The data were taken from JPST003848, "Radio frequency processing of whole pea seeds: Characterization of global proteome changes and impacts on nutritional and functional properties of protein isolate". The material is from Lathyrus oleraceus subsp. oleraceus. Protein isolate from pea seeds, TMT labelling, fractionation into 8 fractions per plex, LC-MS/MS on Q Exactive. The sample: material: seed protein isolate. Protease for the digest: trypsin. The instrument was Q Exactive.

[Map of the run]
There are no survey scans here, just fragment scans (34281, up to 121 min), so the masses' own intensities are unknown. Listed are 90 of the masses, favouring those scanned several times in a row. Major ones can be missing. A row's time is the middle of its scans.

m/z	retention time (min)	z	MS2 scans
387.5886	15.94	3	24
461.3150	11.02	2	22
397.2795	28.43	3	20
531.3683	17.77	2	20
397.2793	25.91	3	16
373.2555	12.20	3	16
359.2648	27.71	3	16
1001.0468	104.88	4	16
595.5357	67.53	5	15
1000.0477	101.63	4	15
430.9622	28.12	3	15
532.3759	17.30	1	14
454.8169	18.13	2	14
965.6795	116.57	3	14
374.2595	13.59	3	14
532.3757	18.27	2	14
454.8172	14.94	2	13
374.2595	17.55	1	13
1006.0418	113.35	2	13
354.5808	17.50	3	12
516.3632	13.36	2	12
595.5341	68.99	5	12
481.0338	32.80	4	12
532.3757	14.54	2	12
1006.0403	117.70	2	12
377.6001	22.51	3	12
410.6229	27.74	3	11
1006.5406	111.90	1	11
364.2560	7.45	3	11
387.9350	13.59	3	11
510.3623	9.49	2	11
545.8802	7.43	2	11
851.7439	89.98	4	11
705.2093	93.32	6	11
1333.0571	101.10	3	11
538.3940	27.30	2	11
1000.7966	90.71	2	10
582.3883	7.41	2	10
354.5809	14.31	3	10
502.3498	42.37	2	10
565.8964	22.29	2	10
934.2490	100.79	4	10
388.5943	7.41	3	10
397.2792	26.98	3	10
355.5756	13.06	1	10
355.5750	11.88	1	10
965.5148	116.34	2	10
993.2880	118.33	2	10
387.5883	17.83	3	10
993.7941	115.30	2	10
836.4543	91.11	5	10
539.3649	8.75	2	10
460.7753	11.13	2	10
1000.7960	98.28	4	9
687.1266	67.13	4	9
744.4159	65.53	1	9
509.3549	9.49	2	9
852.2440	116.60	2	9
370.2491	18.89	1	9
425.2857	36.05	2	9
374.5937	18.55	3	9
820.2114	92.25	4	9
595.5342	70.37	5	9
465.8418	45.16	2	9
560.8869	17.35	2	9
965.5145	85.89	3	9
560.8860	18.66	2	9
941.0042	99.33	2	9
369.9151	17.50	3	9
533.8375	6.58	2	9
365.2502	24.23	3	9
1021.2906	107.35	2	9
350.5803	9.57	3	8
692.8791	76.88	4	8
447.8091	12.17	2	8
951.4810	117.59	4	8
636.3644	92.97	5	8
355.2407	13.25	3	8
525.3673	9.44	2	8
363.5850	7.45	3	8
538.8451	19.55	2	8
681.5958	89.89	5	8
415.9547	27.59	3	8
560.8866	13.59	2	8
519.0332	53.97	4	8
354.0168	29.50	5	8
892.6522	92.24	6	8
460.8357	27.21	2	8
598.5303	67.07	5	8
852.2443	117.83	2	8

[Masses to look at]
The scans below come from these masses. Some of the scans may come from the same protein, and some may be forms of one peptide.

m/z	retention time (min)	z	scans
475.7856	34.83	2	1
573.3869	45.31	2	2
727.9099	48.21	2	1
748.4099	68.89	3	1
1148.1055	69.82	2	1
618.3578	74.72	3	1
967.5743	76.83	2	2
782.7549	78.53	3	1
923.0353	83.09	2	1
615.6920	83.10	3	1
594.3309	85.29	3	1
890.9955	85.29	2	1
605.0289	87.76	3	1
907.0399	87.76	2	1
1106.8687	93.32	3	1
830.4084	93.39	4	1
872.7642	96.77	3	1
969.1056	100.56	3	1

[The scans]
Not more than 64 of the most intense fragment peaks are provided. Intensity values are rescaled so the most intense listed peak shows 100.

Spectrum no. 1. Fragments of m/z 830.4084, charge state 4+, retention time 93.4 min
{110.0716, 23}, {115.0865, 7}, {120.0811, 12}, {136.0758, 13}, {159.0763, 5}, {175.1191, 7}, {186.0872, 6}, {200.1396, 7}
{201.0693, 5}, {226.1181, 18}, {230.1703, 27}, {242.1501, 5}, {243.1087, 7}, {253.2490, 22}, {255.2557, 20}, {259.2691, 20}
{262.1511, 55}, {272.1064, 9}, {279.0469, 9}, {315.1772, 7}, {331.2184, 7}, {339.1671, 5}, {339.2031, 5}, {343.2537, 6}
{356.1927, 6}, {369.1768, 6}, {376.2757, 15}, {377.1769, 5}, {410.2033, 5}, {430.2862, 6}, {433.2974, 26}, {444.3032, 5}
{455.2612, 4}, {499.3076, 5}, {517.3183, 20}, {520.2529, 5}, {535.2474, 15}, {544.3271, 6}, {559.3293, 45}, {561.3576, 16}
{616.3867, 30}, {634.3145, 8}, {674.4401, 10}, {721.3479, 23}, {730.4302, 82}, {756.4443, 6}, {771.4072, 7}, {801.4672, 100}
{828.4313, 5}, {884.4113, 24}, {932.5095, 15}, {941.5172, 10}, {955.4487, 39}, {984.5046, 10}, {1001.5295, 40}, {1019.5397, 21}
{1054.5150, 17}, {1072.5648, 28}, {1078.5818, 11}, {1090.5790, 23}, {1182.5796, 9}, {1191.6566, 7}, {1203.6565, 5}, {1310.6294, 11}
Peptide candidates: {"[+229.1629]-ISSVNAMSALC[+45.9877]EATGANIQQVAYSVGTDSR": "90%"}
Protein: UDP-glucose 6-dehydrogenase (KIW84_036069, A0A9D4Y3M5)
Fragment matches: y1 (175.1191), y2 (262.1511), y3 (377.1769), y5 (535.2474), y6 (634.3145), y7 (721.3479), y8 (884.4113), y9 (955.4487), y10 (1054.5150), y11 (1182.5796), y12 (1310.6294), b1 (343.2537), b2 (430.2862), b3 (517.3183), b4 (616.3867), b5 (730.4302), b6 (801.4672), b7 (932.5095), b8 (1019.5397), b9 (1090.5790), b10 (1203.6565), b3-H2O (499.3076), b8-H2O (1001.5295), b9-H2O (1072.5648), internal-SA (159.0763), internal-NA (186.0872), internal-IQ (242.1501), internal-GAN (243.1087), internal-C[+45.9877]E (279.0469), internal-NIQ (356.1927), imm. Y (136.0758), whole tag (230.1703)

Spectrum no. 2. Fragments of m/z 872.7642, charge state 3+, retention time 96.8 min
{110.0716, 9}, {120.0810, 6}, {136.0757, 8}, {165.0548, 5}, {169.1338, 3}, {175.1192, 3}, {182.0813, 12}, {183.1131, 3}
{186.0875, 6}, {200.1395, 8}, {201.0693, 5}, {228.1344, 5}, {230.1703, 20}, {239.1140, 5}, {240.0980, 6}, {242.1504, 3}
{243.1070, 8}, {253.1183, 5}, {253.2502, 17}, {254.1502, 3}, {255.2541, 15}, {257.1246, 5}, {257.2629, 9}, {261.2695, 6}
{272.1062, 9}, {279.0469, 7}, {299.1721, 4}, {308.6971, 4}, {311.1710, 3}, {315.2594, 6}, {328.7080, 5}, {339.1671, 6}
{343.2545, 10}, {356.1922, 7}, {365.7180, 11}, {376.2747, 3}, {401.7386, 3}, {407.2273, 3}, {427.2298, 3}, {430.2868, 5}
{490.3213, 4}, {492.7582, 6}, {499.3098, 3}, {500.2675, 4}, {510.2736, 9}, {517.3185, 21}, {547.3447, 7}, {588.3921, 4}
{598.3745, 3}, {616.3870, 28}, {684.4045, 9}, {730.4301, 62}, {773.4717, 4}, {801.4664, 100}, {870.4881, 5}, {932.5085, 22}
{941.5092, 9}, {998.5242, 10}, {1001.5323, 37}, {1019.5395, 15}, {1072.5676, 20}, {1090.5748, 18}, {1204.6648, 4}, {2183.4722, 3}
Relative to scan 1, the neutral mass is about 702.33 Da lighter. The peaks in common include that scan's b2, b3, b4, b5, b6, b7, b8 and b9. Moved by the same mass: scan 1's y8 to 182.0813 (y1 here), y9 to 253.1183 (y2 here).
Peptide candidates: {"[+229.1629]-ISSVNAMSALC[+45.9877]EATGANIQQVAY": "90%"}
Protein: UDP-glucose 6-dehydrogenase (KIW84_036069, A0A9D4Y3M5)
Fragment matches: y1 (182.0813), y2 (253.1183), b1 (343.2545), b2 (430.2868), b3 (517.3185), b4 (616.3870), b5 (730.4301), b6 (801.4664), b7 (932.5085), b8 (1019.5395), b9 (1090.5748), b3-H2O (499.3098), b4-H2O (598.3745), b8-H2O (1001.5323), b9-H2O (1072.5676), a1 (315.2594), a4 (588.3921), a6 (773.4717), internal-NA (186.0875), internal-NI-CO (200.1395), internal-NI (228.1344), internal-IQ (242.1504), internal-GAN (243.1070), internal-QQ (257.1246), internal-C[+45.9877]E (279.0469), internal-ANI (299.1721), internal-NIQ (356.1922), internal-ANIQ (427.2298), imm. Y (136.0757), whole tag (230.1703)

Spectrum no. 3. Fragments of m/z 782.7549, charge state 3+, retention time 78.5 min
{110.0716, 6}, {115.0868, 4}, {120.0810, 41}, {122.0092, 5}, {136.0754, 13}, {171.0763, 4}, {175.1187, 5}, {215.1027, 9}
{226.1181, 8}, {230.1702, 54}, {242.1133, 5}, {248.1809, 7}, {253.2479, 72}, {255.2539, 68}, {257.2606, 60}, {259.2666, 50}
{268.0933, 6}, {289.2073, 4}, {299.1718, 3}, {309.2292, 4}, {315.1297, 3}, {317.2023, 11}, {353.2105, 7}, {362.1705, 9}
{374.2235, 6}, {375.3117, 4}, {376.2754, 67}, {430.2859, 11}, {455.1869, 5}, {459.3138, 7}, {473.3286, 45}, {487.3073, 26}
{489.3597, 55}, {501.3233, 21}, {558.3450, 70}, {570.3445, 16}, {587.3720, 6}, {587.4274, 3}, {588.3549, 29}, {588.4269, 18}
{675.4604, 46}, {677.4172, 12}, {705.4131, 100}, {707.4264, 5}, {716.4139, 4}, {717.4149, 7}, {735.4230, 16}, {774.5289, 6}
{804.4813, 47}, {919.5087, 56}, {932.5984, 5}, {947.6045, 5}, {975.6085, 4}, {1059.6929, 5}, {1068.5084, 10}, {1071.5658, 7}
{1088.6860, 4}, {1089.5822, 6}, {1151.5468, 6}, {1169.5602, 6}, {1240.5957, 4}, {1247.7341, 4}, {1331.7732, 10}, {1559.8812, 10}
Peptide candidates: {"[+229.1629]-SGLAFVDC[+45.9877]TASSGTVSVLK[+229.1629]": "90%"}
Protein: Homoserine dehydrogenase (KIW84_053268, A0A9D4WQ07)
Fragment matches: y1 (376.2754), y2 (489.3597), y3 (588.4269), y4 (675.4604), y5 (774.5289), y7 (932.5984), b1 (317.2023), b2 (374.2235), b3 (487.3073), b4 (558.3450), b5 (705.4131), b6 (804.4813), b7 (919.5087), b8 (1068.5084), b9 (1169.5602), b10 (1240.5957), b9-H2O (1151.5468), a1 (289.2073), a3 (459.3138), a5 (677.4172), internal-VD (215.1027), internal-FVD (362.1705), imm. F (120.0810), whole tag (230.1702)

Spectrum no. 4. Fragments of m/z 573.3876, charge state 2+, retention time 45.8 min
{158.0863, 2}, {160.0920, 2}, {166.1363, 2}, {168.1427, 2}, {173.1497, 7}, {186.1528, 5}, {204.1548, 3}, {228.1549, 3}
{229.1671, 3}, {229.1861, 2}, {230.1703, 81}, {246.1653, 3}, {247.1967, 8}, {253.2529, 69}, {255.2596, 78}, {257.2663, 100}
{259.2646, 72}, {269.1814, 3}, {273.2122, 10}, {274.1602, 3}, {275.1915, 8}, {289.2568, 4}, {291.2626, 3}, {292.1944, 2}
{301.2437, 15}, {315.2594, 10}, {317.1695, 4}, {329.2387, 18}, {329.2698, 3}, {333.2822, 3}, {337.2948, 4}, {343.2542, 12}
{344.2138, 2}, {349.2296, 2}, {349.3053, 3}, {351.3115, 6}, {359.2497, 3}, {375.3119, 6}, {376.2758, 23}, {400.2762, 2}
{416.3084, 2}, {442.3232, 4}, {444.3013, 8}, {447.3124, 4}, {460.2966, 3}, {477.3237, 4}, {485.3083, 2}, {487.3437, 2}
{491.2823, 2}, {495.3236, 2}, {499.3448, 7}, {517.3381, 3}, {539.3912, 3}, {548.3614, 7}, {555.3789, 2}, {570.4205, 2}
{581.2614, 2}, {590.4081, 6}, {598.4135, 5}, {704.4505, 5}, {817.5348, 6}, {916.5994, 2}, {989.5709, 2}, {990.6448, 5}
Peptide candidates: {"[TMT6plex]-VLGVTAK[TMT6plex]": "75%"}
Protein: phosphoribosylamine--glycine ligase (KIW84_024242, A0A9D4YL01), if the peptide is right
Fragment matches: y1 (376.2758), y2 (447.3124), y3 (548.3614), y5 (704.4505), y6 (817.5348), b1 (329.2387), b2 (442.3232), b3 (499.3448), b4 (598.4135), y1-NH3 (359.2497), y5-NH3++ (344.2138), a1 (301.2437), a4 (570.4205), whole tag (230.1703)

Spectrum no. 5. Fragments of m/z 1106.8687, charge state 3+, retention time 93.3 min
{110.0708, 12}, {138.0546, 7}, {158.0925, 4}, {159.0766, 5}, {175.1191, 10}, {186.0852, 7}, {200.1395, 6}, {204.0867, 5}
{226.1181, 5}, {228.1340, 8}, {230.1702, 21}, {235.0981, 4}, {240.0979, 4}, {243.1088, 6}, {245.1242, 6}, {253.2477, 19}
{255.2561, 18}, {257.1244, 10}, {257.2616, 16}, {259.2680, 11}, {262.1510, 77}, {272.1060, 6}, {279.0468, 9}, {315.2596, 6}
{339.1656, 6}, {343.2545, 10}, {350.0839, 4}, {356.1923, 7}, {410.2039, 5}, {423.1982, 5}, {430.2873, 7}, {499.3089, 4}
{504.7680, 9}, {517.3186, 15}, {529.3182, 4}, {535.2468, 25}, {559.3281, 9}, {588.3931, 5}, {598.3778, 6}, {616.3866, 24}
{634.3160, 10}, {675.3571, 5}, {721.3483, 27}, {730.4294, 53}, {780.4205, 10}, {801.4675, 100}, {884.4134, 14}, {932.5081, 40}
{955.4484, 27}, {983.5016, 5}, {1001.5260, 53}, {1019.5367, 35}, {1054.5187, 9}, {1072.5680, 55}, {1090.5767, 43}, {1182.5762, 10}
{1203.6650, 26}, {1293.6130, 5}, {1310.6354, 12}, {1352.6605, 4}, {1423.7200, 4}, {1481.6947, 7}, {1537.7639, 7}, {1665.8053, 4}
The same neutral mass as scan 1, in a different charge state and at about the same time. The peaks in common include scan 1's y5, y6, y7, y8, y9, y10, y11 and y12.
Peptide candidates: {"[+229.1629]-ISSVNAMSALC[+45.9877]EATGANIQQVAYSVGTDSR": "90%"}
Protein: UDP-glucose 6-dehydrogenase (KIW84_036069, A0A9D4Y3M5)
Fragment matches: y1 (175.1191), y2 (262.1510), y5 (535.2468), y6 (634.3160), y7 (721.3483), y8 (884.4134), y9 (955.4484), y10 (1054.5187), y11 (1182.5762), y12 (1310.6354), y13 (1423.7200), y14 (1537.7639), b1 (343.2545), b2 (430.2873), b3 (517.3186), b4 (616.3866), b5 (730.4294), b6 (801.4675), b7 (932.5081), b8 (1019.5367), b9 (1090.5767), b10 (1203.6650), b11 (1352.6605), b12 (1481.6947), y1-NH3 (158.0925), y2-NH3 (245.1242), y12-NH3 (1293.6130), b3-H2O (499.3089), b4-H2O (598.3778), b8-H2O (1001.5260), b9-H2O (1072.5680), a1 (315.2596), a4 (588.3931), internal-SA (159.0766), internal-NI-CO (200.1395), internal-NI (228.1340), internal-GAN (243.1088), internal-QQ (257.1244), internal-C[+45.9877]E (279.0468), internal-C[+45.9877]EA (350.0839), internal-NIQ (356.1923), whole tag (230.1702)

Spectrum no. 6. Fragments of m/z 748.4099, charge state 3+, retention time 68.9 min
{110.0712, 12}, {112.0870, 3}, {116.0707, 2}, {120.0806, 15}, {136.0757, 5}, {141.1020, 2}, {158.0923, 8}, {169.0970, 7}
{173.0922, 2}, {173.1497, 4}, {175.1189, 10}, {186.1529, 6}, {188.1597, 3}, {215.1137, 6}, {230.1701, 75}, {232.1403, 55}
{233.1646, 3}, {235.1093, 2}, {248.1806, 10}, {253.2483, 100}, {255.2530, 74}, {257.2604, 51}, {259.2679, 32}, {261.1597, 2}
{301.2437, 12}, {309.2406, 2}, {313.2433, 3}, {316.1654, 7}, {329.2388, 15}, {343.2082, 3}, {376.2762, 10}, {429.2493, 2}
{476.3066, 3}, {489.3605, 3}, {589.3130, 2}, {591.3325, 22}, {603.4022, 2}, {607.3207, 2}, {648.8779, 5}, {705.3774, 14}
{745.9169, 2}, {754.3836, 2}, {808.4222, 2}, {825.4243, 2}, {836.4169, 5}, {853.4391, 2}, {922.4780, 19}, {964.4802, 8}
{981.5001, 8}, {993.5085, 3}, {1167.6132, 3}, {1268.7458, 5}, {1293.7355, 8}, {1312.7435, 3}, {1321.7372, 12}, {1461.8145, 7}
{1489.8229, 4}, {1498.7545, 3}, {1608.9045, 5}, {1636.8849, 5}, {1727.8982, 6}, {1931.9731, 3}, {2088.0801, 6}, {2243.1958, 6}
Peptide candidates: {"[TMT6plex]-VFDNMQK[TMT6plex]PAFIFDGR": "99%"}
Protein: a variant or close relative of UDP-glucose 6-dehydrogenase (KIW84_036069, A0A9D4Y3M5)
Fragment matches: y1 (175.1189), y2 (232.1403), y5 (607.3207), y6 (754.3836), y7 (825.4243), y8 (922.4780), b1 (329.2388), b2 (476.3066), b3 (591.3325), b4 (705.3774), b5 (836.4169), b6 (964.4802), b7 (1321.7372), b9 (1489.8229), b10 (1636.8849), y1-NH3 (158.0923), y2-NH3 (215.1137), y5-H2O (589.3130), a1 (301.2437), a5 (808.4222), a7 (1293.7355), a10 (1608.9045), prec (2243.1958), internal-PAF (316.1654), internal-PAFI (429.2493), imm. R-NH3 (112.0870), imm. F (120.0806), whole tag (230.1701)

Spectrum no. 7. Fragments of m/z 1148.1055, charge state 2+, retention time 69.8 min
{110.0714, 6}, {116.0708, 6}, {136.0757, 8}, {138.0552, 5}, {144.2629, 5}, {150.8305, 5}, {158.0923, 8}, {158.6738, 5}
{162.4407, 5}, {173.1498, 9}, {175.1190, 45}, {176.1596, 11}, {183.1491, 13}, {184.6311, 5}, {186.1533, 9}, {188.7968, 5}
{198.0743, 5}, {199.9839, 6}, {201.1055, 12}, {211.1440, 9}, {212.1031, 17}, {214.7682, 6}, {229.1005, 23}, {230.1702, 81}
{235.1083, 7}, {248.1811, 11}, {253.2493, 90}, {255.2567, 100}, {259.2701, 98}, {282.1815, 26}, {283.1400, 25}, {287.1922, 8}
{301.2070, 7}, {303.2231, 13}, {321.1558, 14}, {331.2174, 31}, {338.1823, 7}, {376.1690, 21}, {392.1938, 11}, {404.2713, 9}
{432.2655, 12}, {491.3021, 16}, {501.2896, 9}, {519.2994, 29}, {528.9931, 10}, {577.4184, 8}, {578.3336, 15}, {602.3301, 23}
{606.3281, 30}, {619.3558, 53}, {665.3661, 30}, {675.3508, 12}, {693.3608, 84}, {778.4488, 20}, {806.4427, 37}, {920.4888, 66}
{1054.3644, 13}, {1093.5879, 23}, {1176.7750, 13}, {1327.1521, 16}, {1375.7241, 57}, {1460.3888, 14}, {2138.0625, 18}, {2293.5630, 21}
Peptide candidates: {"[TMT6plex]-TTSSSLNPNAPMFVPLAYR": "99%"}
Protein: Uncharacterized protein (KIW84_021014, A0A9D4Y792)
Fragment matches: y1 (175.1190), y2 (338.1823), y5 (619.3558), y9 (1093.5879), y12 (1375.7241), b1 (331.2174), b2 (432.2655), b3 (519.2994), b4 (606.3281), b5 (693.3608), b6 (806.4427), b7 (920.4888), y1-NH3 (158.0923), y2-NH3 (321.1558), y3-NH3 (392.1938), y5-NH3 (602.3301), b3-H2O (501.2896), b5-H2O (675.3508), a1 (303.2231), a2 (404.2713), a3 (491.3021), a4 (578.3336), a5 (665.3661), a6 (778.4488), internal-PL-CO (183.1491), internal-PM-CO (201.1055), internal-PL (211.1440), internal-NP (212.1031), internal-PM (229.1005), internal-AY (235.1083), internal-PLA (282.1815), internal-PNA (283.1400), internal-PMF (376.1690), imm. Y (136.0757), whole tag (230.1702)

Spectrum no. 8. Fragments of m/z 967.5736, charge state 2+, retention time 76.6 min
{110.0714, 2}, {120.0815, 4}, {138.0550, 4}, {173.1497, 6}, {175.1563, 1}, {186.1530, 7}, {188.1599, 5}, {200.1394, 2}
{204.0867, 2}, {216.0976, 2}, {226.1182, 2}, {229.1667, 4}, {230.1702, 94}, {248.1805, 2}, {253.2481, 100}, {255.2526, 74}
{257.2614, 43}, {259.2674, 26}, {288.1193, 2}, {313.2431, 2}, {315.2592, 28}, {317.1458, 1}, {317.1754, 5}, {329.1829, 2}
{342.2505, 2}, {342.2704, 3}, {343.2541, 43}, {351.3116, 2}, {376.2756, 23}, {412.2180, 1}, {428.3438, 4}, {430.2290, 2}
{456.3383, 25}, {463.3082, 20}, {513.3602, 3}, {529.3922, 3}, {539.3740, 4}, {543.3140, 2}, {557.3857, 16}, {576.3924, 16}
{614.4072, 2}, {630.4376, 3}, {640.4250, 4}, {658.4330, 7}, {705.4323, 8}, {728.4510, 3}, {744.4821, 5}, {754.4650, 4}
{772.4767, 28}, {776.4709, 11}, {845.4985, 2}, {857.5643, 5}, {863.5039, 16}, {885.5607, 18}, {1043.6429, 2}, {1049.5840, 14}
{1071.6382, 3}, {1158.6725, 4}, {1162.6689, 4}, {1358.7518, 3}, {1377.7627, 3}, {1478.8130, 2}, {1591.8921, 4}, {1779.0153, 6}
Peptide candidates: {"[TMT6plex]-ILTTNLWSAELSK[TMT6plex]": "99%"}
Protein: UDP-glucose 6-dehydrogenase (KIW84_036069, A0A9D4Y3M5)
Fragment matches: y1 (376.2756), y2 (463.3082), y3 (576.3924), y4 (705.4323), y5 (776.4709), y6 (863.5039), y7 (1049.5840), y8 (1162.6689), y10 (1377.7627), y11 (1478.8130), y12 (1591.8921), b1 (343.2541), b2 (456.3383), b3 (557.3857), b4 (658.4330), b5 (772.4767), b6 (885.5607), b7 (1071.6382), b8 (1158.6725), b10 (1358.7518), y6-H2O (845.4985), b3-H2O (539.3740), b4-H2O (640.4250), b5-H2O (754.4650), a1 (315.2592), a2 (428.3438), a3 (529.3922), a4 (630.4376), a5 (744.4821), a6 (857.5643), a7 (1043.6429), internal-TN (216.0976), internal-SAE (288.1193), internal-TTN (317.1458), internal-TNL (329.1829), internal-LTTN (430.2290), whole tag (230.1702)

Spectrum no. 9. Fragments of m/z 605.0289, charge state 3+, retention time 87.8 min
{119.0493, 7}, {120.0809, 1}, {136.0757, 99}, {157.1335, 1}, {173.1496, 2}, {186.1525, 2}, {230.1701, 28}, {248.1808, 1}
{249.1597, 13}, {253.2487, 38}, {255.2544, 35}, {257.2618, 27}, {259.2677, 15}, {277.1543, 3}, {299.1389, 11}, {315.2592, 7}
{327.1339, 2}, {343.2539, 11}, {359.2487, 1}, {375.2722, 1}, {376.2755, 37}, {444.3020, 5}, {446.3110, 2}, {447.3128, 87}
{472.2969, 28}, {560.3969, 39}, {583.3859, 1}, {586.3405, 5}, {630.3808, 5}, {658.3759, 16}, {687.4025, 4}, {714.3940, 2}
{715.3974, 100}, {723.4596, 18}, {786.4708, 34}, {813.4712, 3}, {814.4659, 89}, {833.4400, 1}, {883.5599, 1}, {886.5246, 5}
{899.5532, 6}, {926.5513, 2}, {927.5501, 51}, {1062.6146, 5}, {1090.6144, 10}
Peptide candidates: {"[TMT6plex]-LEWGVLYYIAK[TMT6plex]": "99%"}
Protein: Peroxygenase (KIW84_063752, A0A9D4W9R0)
Fragment matches: y1 (376.2755), y2 (447.3128), y3 (560.3969), y4 (723.4596), y5 (886.5246), b1 (343.2539), b2 (472.2969), b3 (658.3759), b4 (715.3974), b5 (814.4659), b6 (927.5501), b7 (1090.6144), y1-NH3 (359.2487), a1 (315.2592), a2 (444.3020), a3 (630.3808), a4 (687.4025), a5 (786.4708), a6 (899.5532), a7 (1062.6146), internal-LY-CO (249.1597), internal-LY (277.1543), internal-YY-CO (299.1389), internal-YY (327.1339), imm. Y (136.0757), whole tag (230.1701)

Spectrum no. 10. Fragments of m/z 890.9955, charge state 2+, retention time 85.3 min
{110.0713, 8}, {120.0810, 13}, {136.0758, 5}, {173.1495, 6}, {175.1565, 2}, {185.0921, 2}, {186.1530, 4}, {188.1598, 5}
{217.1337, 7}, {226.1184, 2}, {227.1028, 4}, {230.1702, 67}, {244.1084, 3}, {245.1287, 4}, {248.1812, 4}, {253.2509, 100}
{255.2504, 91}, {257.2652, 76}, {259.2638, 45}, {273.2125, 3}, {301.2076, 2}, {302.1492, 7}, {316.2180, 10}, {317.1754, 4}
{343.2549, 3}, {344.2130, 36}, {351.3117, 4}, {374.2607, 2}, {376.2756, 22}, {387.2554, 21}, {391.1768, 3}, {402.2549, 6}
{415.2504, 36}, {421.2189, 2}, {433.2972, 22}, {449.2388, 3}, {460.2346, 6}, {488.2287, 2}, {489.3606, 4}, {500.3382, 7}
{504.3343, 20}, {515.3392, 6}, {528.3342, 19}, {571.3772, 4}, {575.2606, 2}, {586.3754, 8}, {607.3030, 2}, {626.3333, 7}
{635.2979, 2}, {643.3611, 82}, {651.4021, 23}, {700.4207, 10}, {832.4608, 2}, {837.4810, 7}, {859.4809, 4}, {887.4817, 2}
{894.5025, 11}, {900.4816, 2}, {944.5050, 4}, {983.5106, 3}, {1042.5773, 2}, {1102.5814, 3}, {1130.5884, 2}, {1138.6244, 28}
Peptide candidates: {"[TMT6plex]-NALDPFGWFAGK[TMT6plex]": "99%"}
Protein: Peroxygenase (KIW84_063752, A0A9D4W9R0)
Fragment matches: y1 (376.2756), y2 (433.2972), y3 (504.3343), y4 (651.4021), y5 (837.4810), y6 (894.5025), y8 (1138.6244), b1 (344.2130), b2 (415.2504), b3 (528.3342), b4 (643.3611), b6 (887.4817), b7 (944.5050), b8 (1130.5884), b4-NH3 (626.3333), a1 (316.2180), a2 (387.2554), a3 (500.3382), a8 (1102.5814), internal-PF-CO (217.1337), internal-GW (244.1084), internal-PF (245.1287), internal-PFG (302.1492), internal-FGW (391.1768), internal-PFGW (488.2287), internal-PFGWF (635.2979), imm. F (120.0810), whole tag (230.1702)

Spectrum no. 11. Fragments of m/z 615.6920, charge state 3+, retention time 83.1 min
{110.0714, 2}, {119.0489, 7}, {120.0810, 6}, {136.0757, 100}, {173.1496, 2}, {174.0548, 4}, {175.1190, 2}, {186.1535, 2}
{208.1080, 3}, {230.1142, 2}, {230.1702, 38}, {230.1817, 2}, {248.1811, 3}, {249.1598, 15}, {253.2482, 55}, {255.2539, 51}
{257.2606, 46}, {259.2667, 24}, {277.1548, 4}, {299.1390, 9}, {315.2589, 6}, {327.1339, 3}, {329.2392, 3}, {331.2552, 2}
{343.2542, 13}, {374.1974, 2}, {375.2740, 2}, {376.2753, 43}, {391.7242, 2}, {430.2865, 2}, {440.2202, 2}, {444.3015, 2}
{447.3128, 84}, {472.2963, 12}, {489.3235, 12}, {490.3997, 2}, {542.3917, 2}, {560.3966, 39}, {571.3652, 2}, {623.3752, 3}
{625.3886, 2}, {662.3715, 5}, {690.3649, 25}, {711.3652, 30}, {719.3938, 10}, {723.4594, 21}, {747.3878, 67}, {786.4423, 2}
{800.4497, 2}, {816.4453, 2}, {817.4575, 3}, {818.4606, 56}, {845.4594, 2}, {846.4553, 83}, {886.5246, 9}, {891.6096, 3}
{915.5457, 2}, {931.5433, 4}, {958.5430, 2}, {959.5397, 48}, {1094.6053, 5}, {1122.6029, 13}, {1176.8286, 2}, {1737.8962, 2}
Against scan 9, this peptide measures about 31.99 Da heavier. The peaks in common include scan 9's b1, b2, y1, y2, y3, y4 and y5. Moved by the same mass: that scan's b3 to 690.3649, b4 to 747.3878, b5 to 846.4553, b6 to 959.5397, b7 to 1122.6029.
Peptide candidates: {"[TMT6plex]-LEW[Dioxidation]GVLYYIAK[TMT6plex]": "90%"}
Protein: Peroxygenase (KIW84_063752, A0A9D4W9R0)
Fragment matches: y1 (376.2753), y2 (447.3128), y3 (560.3966), y4 (723.4594), y5 (886.5246), b1 (343.2542), b2 (472.2963), b3 (690.3649), b4 (747.3878), b5 (846.4553), b6 (959.5397), b7 (1122.6029), y2-NH3 (430.2865), a1 (315.2589), a2 (444.3015), a3 (662.3715), a4 (719.3938), a5 (818.4606), a6 (931.5433), a7 (1094.6053), internal-LY-CO (249.1598), internal-LY (277.1548), internal-YY-CO (299.1390), internal-YY (327.1339), internal-LYY (440.2202), imm. Y (136.0757), whole tag (230.1702)

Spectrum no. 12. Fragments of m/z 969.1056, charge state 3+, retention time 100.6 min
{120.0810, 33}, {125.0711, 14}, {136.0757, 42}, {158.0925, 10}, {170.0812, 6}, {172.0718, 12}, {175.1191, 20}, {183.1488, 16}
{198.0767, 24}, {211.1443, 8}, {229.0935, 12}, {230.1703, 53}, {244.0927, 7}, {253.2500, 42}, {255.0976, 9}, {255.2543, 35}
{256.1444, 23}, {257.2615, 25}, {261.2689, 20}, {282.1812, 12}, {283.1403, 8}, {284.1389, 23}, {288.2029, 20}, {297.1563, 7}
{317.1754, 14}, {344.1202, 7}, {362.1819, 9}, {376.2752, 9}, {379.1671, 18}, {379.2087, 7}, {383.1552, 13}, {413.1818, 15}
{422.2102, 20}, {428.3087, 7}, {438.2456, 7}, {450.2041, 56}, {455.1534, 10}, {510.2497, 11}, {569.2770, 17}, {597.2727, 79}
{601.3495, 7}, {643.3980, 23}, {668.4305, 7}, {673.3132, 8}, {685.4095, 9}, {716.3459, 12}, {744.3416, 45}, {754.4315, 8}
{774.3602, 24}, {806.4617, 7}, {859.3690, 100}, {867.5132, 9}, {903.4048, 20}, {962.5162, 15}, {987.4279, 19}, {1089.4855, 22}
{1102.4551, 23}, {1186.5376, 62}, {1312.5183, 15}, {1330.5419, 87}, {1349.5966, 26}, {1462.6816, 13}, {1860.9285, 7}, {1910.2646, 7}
Peptide candidates: {"[+229.1629]-C[+45.9877]AFFDQDGNGIIYPWETYMGFR": "90%"}
Protein: Peroxygenase (KIW84_063752, A0A9D4W9R0)
Fragment matches: y1 (175.1191), y3 (379.2087), y4 (510.2497), y5 (673.3132), y6 (774.3602), y7 (903.4048), y8 (1089.4855), y9 (1186.5376), y10 (1349.5966), y11 (1462.6816), b1 (379.1671), b2 (450.2041), b3 (597.2727), b4 (744.3416), b5 (859.3690), b6 (987.4279), b7 (1102.4551), b10 (1330.5419), y1-NH3 (158.0925), y3-NH3 (362.1819), b10-H2O (1312.5183), a2 (422.2102), a3 (569.2770), a4 (716.3459), internal-GN (172.0718), internal-GNG (229.0935), internal-DQ (244.0927), internal-PW-CO (256.1444), internal-PW (284.1389), internal-DGNG (344.1202), internal-PWE (413.1818), imm. F (120.0810), imm. Y (136.0757), whole tag (230.1703)

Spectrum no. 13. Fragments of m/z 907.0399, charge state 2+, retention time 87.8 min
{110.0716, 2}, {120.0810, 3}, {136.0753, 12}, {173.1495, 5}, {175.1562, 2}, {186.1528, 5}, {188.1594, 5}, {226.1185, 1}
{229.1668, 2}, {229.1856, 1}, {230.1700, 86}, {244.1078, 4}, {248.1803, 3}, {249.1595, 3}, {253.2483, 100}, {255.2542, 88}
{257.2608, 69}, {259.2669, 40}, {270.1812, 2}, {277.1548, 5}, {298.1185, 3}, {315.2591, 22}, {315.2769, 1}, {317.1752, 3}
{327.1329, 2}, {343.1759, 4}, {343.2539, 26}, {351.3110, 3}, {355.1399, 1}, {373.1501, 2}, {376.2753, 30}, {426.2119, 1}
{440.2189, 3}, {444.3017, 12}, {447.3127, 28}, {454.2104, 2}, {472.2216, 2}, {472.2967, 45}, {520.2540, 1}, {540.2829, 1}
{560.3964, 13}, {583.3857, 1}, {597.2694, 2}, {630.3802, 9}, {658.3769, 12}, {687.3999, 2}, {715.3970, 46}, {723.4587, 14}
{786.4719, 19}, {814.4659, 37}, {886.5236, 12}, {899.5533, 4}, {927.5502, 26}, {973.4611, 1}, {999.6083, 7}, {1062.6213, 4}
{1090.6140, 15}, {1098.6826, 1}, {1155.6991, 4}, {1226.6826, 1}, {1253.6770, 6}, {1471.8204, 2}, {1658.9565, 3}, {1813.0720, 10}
Same neutral mass as scan 9, at another charge and at about the same time. Recurring here: scan 9's b5, b6, b7, y1, y2, y3, y4 and y5.
Peptide candidates: {"[TMT6plex]-LEWGVLYYIAK[TMT6plex]": "99%"}
Protein: Peroxygenase (KIW84_063752, A0A9D4W9R0)
Fragment matches: y1 (376.2753), y2 (447.3127), y3 (560.3964), y4 (723.4587), y5 (886.5236), y6 (999.6083), y7 (1098.6826), y8 (1155.6991), b1 (343.2539), b2 (472.2967), b3 (658.3769), b4 (715.3970), b5 (814.4659), b6 (927.5502), b7 (1090.6140), b8 (1253.6770), a1 (315.2591), a2 (444.3017), a3 (630.3802), a4 (687.3999), a5 (786.4719), a6 (899.5533), a7 (1062.6213), prec (1813.0720), internal-WG (244.1078), internal-LY-CO (249.1595), internal-GVL (270.1812), internal-LY (277.1548), internal-YY (327.1329), internal-WGV (343.1759), internal-EWG-H2O (355.1399), internal-EWG (373.1501), internal-LYY (440.2189), internal-EWGV (472.2216), imm. Y (136.0753), whole tag (230.1700)

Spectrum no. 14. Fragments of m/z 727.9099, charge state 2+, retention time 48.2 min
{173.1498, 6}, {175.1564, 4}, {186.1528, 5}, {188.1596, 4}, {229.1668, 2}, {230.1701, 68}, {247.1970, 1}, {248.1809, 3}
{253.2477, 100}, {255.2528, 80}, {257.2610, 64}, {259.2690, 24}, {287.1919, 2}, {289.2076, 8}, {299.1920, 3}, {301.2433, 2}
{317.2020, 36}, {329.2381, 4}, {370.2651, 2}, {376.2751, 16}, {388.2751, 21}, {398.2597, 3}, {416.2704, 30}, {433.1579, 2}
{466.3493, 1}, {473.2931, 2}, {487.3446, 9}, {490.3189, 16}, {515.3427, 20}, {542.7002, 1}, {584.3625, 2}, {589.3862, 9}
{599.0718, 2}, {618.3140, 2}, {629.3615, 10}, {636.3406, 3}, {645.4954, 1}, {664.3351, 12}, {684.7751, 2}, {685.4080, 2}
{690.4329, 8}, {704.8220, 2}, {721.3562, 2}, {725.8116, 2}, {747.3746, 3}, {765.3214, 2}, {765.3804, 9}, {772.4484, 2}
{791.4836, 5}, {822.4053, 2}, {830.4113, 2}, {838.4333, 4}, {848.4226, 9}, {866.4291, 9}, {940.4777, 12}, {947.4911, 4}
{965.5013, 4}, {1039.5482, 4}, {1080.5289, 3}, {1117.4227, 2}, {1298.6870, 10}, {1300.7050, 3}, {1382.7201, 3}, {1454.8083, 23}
Peptide candidates: {"[+229.1629]-SVVC[+45.9877]TTVNK[+229.1629]": "90%"}
Protein: Aspartate transaminase aat1 (KIW84_020062, A0A9D4Y404)
Fragment matches: y1 (376.2751), y2 (490.3189), y3 (589.3862), y4 (690.4329), y5 (791.4836), y6 (940.4777), y7 (1039.5482), b1 (317.2020), b2 (416.2704), b3 (515.3427), b4 (664.3351), b5 (765.3804), b6 (866.4291), b7 (965.5013), y2-NH3 (473.2931), b2-H2O (398.2597), b5-H2O (747.3746), b6-H2O (848.4226), b7-H2O (947.4911), a1 (289.2076), a2 (388.2751), a3 (487.3446), a4 (636.3406), a6 (838.4333), prec (1454.8083), whole tag (230.1701)

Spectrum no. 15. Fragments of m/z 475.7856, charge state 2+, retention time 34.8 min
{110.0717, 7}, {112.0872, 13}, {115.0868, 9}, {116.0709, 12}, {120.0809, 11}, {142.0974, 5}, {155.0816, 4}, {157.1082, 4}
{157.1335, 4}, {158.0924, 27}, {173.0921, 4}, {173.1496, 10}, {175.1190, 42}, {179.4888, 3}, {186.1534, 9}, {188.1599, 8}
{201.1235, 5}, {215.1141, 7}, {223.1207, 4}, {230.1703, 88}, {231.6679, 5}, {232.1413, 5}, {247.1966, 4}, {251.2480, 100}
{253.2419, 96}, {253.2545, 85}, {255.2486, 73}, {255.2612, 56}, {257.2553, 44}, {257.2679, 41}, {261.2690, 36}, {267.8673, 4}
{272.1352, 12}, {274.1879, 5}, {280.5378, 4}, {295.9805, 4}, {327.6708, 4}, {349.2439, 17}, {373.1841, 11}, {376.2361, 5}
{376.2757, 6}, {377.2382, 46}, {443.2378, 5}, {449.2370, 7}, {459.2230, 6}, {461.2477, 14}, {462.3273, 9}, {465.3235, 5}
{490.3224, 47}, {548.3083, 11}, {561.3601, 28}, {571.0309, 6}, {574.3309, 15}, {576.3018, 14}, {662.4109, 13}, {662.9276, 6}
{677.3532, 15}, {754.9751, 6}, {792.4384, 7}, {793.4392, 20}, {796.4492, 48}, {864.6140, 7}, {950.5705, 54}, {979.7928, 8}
Peptide candidates: {"[TMT6plex]-FIATGGR": "99%"}
Protein: phosphoribosylamine--glycine ligase (KIW84_024242, A0A9D4YL01)
Fragment matches: y1 (175.1190), y2 (232.1413), y5 (461.2477), y6 (574.3309), b1 (377.2382), b2 (490.3224), b3 (561.3601), b4 (662.4109), y1-H2O (157.1082), y1-NH3 (158.0924), y2-NH3 (215.1141), y3-NH3 (272.1352), y4-NH3 (373.1841), y5-H2O (443.2378), a1 (349.2439), a2 (462.3273), imm. R-NH3 (112.0872), imm. F (120.0809), whole tag (230.1703)

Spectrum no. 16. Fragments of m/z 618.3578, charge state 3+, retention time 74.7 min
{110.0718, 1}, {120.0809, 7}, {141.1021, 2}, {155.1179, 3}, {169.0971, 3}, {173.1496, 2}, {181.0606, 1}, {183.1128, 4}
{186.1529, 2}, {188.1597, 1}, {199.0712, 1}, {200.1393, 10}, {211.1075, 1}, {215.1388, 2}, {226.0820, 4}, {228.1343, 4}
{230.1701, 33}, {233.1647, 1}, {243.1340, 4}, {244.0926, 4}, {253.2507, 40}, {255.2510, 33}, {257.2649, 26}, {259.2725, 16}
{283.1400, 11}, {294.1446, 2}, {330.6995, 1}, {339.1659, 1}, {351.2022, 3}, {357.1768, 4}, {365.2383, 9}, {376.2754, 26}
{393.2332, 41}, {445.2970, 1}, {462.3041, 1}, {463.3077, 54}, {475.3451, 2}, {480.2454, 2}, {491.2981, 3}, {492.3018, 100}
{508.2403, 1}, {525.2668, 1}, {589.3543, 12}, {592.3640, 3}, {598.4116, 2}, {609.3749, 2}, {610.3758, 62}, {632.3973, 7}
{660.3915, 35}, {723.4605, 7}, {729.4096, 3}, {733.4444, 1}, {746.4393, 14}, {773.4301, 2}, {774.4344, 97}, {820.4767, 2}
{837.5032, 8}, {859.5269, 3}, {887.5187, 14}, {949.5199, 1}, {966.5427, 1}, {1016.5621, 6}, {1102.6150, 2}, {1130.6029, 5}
Peptide candidates: {"[TMT6plex]-YVPANLENIFSK[TMT6plex]": "99%"}
Protein: Peroxygenase (KIW84_063752, A0A9D4W9R0)
Fragment matches: y1 (376.2754), y2 (463.3077), y3 (610.3758), y4 (723.4605), y5 (837.5032), y6 (966.5427), b1 (393.2332), b2 (492.3018), b3 (589.3543), b4 (660.3915), b5 (774.4344), b6 (887.5187), b7 (1016.5621), b8 (1130.6029), y2-H2O (445.2970), y3-H2O (592.3640), y5-NH3 (820.4767), y6-NH3 (949.5199), a1 (365.2383), a4 (632.3973), a5 (746.4393), a6 (859.5269), a8 (1102.6150), internal-PA-CO (141.1021), internal-PA (169.0971), internal-NL-CO (200.1393), internal-LE-CO (215.1388), internal-EN-H2O (226.0820), internal-NL (228.1343), internal-LE (243.1340), internal-EN (244.0926), internal-PAN (283.1400), internal-NLE-H2O (339.1659), internal-NLE (357.1768), internal-PANLE (525.2668), imm. F (120.0809), whole tag (230.1701)

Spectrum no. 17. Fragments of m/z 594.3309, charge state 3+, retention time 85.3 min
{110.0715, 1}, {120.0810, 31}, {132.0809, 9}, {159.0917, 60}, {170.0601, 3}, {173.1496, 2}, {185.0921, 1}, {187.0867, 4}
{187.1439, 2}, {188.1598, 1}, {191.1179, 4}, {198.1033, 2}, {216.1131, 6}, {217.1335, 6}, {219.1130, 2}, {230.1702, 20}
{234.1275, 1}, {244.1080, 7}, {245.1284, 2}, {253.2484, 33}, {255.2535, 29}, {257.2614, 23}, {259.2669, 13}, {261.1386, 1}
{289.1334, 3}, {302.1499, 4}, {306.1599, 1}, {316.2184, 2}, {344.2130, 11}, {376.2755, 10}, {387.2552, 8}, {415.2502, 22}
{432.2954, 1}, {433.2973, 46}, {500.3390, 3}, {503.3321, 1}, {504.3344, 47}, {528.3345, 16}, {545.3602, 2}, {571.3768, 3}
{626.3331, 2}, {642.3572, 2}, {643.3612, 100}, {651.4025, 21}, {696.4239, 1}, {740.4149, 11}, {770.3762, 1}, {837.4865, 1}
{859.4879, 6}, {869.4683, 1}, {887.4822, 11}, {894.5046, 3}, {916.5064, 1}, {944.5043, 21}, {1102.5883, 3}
Same neutral mass as scan 10, at another charge and at about the same time. Recurring here: scan 10's b6, b7, y1, y2, y3, y4, y5 and y6.
Peptide candidates: {"[TMT6plex]-NALDPFGWFAGK[TMT6plex]": "99%"}
Protein: Peroxygenase (KIW84_063752, A0A9D4W9R0)
Fragment matches: y1 (376.2755), y2 (433.2973), y3 (504.3344), y4 (651.4025), y5 (837.4865), y6 (894.5046), b1 (344.2130), b2 (415.2502), b3 (528.3345), b4 (643.3612), b5 (740.4149), b6 (887.4822), b7 (944.5043), b4-NH3 (626.3331), b6-H2O (869.4683), a1 (316.2184), a2 (387.2552), a3 (500.3390), a6 (859.4879), a7 (916.5064), internal-FA-CO (191.1179), internal-GW-CO (216.1131), internal-PF-CO (217.1335), internal-FA (219.1130), internal-GW (244.1080), internal-PF (245.1284), internal-PFG (302.1499), imm. F (120.0810), imm. W (159.0917), whole tag (230.1702)

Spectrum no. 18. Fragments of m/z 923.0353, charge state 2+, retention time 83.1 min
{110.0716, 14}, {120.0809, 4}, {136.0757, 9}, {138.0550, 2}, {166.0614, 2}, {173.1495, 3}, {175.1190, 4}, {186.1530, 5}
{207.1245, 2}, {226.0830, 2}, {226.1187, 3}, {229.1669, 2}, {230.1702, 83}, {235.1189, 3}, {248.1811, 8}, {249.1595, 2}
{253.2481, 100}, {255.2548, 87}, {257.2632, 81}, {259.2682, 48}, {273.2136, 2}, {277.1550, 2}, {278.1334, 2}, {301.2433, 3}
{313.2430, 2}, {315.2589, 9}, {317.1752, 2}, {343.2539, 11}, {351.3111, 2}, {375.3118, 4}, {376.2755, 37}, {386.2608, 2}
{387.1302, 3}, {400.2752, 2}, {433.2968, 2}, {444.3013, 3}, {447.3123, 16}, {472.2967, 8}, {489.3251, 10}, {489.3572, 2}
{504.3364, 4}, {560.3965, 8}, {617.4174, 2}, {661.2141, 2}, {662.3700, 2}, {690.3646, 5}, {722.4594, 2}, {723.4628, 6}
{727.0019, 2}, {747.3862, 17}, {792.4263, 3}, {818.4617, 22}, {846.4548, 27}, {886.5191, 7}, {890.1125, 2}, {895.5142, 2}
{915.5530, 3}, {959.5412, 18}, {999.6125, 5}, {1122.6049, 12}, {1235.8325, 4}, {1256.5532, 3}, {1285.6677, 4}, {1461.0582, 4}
The same neutral mass as scan 11, in a different charge state and at about the same time. Shared peaks include that scan's b5, b6, b7, y1, y2, y3, y4 and y5.
Peptide candidates: {"[TMT6plex]-LEW[Dioxidation]GVLYYIAK[TMT6plex]": "90%"}
Protein: Peroxygenase (KIW84_063752, A0A9D4W9R0)
Fragment matches: y1 (376.2755), y2 (447.3123), y3 (560.3965), y4 (723.4628), y5 (886.5191), y6 (999.6125), b1 (343.2539), b2 (472.2967), b3 (690.3646), b4 (747.3862), b5 (846.4548), b6 (959.5412), b7 (1122.6049), b8 (1285.6677), a1 (315.2589), a2 (444.3013), a3 (662.3700), a5 (818.4617), imm. Y (136.0757), whole tag (230.1702)

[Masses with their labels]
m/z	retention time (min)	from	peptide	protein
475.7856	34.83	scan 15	[TMT6plex]-FIATGGR	phosphoribosylamine--glycine ligase (A0A9D4YL01)
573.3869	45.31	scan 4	[TMT6plex]-VLGVTAK[TMT6plex] (uncertain)	phosphoribosylamine--glycine ligase (A0A9D4YL01), if the peptide is right
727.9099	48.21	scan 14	[+229.1629]-SVVC[+45.9877]TTVNK[+229.1629]	Aspartate transaminase aat1 (A0A9D4Y404)
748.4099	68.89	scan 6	[TMT6plex]-VFDNMQK[TMT6plex]PAFIFDGR	a variant or close relative of UDP-glucose 6-dehydrogenase (A0A9D4Y3M5)
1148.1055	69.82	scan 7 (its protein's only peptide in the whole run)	[TMT6plex]-TTSSSLNPNAPMFVPLAYR	Uncharacterized protein (A0A9D4Y792) (rests on one peptide)
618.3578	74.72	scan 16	[TMT6plex]-YVPANLENIFSK[TMT6plex]	Peroxygenase (A0A9D4W9R0)
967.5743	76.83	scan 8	[TMT6plex]-ILTTNLWSAELSK[TMT6plex]	UDP-glucose 6-dehydrogenase (A0A9D4Y3M5)
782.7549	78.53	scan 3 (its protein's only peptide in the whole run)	[+229.1629]-SGLAFVDC[+45.9877]TASSGTVSVLK[+229.1629]	Homoserine dehydrogenase (A0A9D4WQ07) (rests on one peptide)
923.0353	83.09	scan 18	[TMT6plex]-LEW[Dioxidation]GVLYYIAK[TMT6plex]	Peroxygenase (A0A9D4W9R0)
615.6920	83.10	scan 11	[TMT6plex]-LEW[Dioxidation]GVLYYIAK[TMT6plex]	Peroxygenase (A0A9D4W9R0)
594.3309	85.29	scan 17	[TMT6plex]-NALDPFGWFAGK[TMT6plex]	Peroxygenase (A0A9D4W9R0)
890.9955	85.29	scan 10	[TMT6plex]-NALDPFGWFAGK[TMT6plex]	Peroxygenase (A0A9D4W9R0)
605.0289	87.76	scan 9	[TMT6plex]-LEWGVLYYIAK[TMT6plex]	Peroxygenase (A0A9D4W9R0)
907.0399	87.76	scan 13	[TMT6plex]-LEWGVLYYIAK[TMT6plex]	Peroxygenase (A0A9D4W9R0)
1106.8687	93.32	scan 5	[+229.1629]-ISSVNAMSALC[+45.9877]EATGANIQQVAYSVGTDSR	UDP-glucose 6-dehydrogenase (A0A9D4Y3M5)
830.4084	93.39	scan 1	[+229.1629]-ISSVNAMSALC[+45.9877]EATGANIQQVAYSVGTDSR	UDP-glucose 6-dehydrogenase (A0A9D4Y3M5)
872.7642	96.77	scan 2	[+229.1629]-ISSVNAMSALC[+45.9877]EATGANIQQVAY	UDP-glucose 6-dehydrogenase (A0A9D4Y3M5)
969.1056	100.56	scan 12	[+229.1629]-C[+45.9877]AFFDQDGNGIIYPWETYMGFR	Peroxygenase (A0A9D4W9R0)

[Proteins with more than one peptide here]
- Scans 1, 2, 5, 6 and 8: 4 peptides of UDP-glucose 6-dehydrogenase (KIW84_036069, A0A9D4Y3M5) or of its close relatives.
- Scans 9, 10, 11, 12, 13, 16, 17 and 18: 4 peptides of Peroxygenase (KIW84_063752, A0A9D4W9R0). These scans cover residues 68-89, 148-159 and 182-204 of its 241 residues.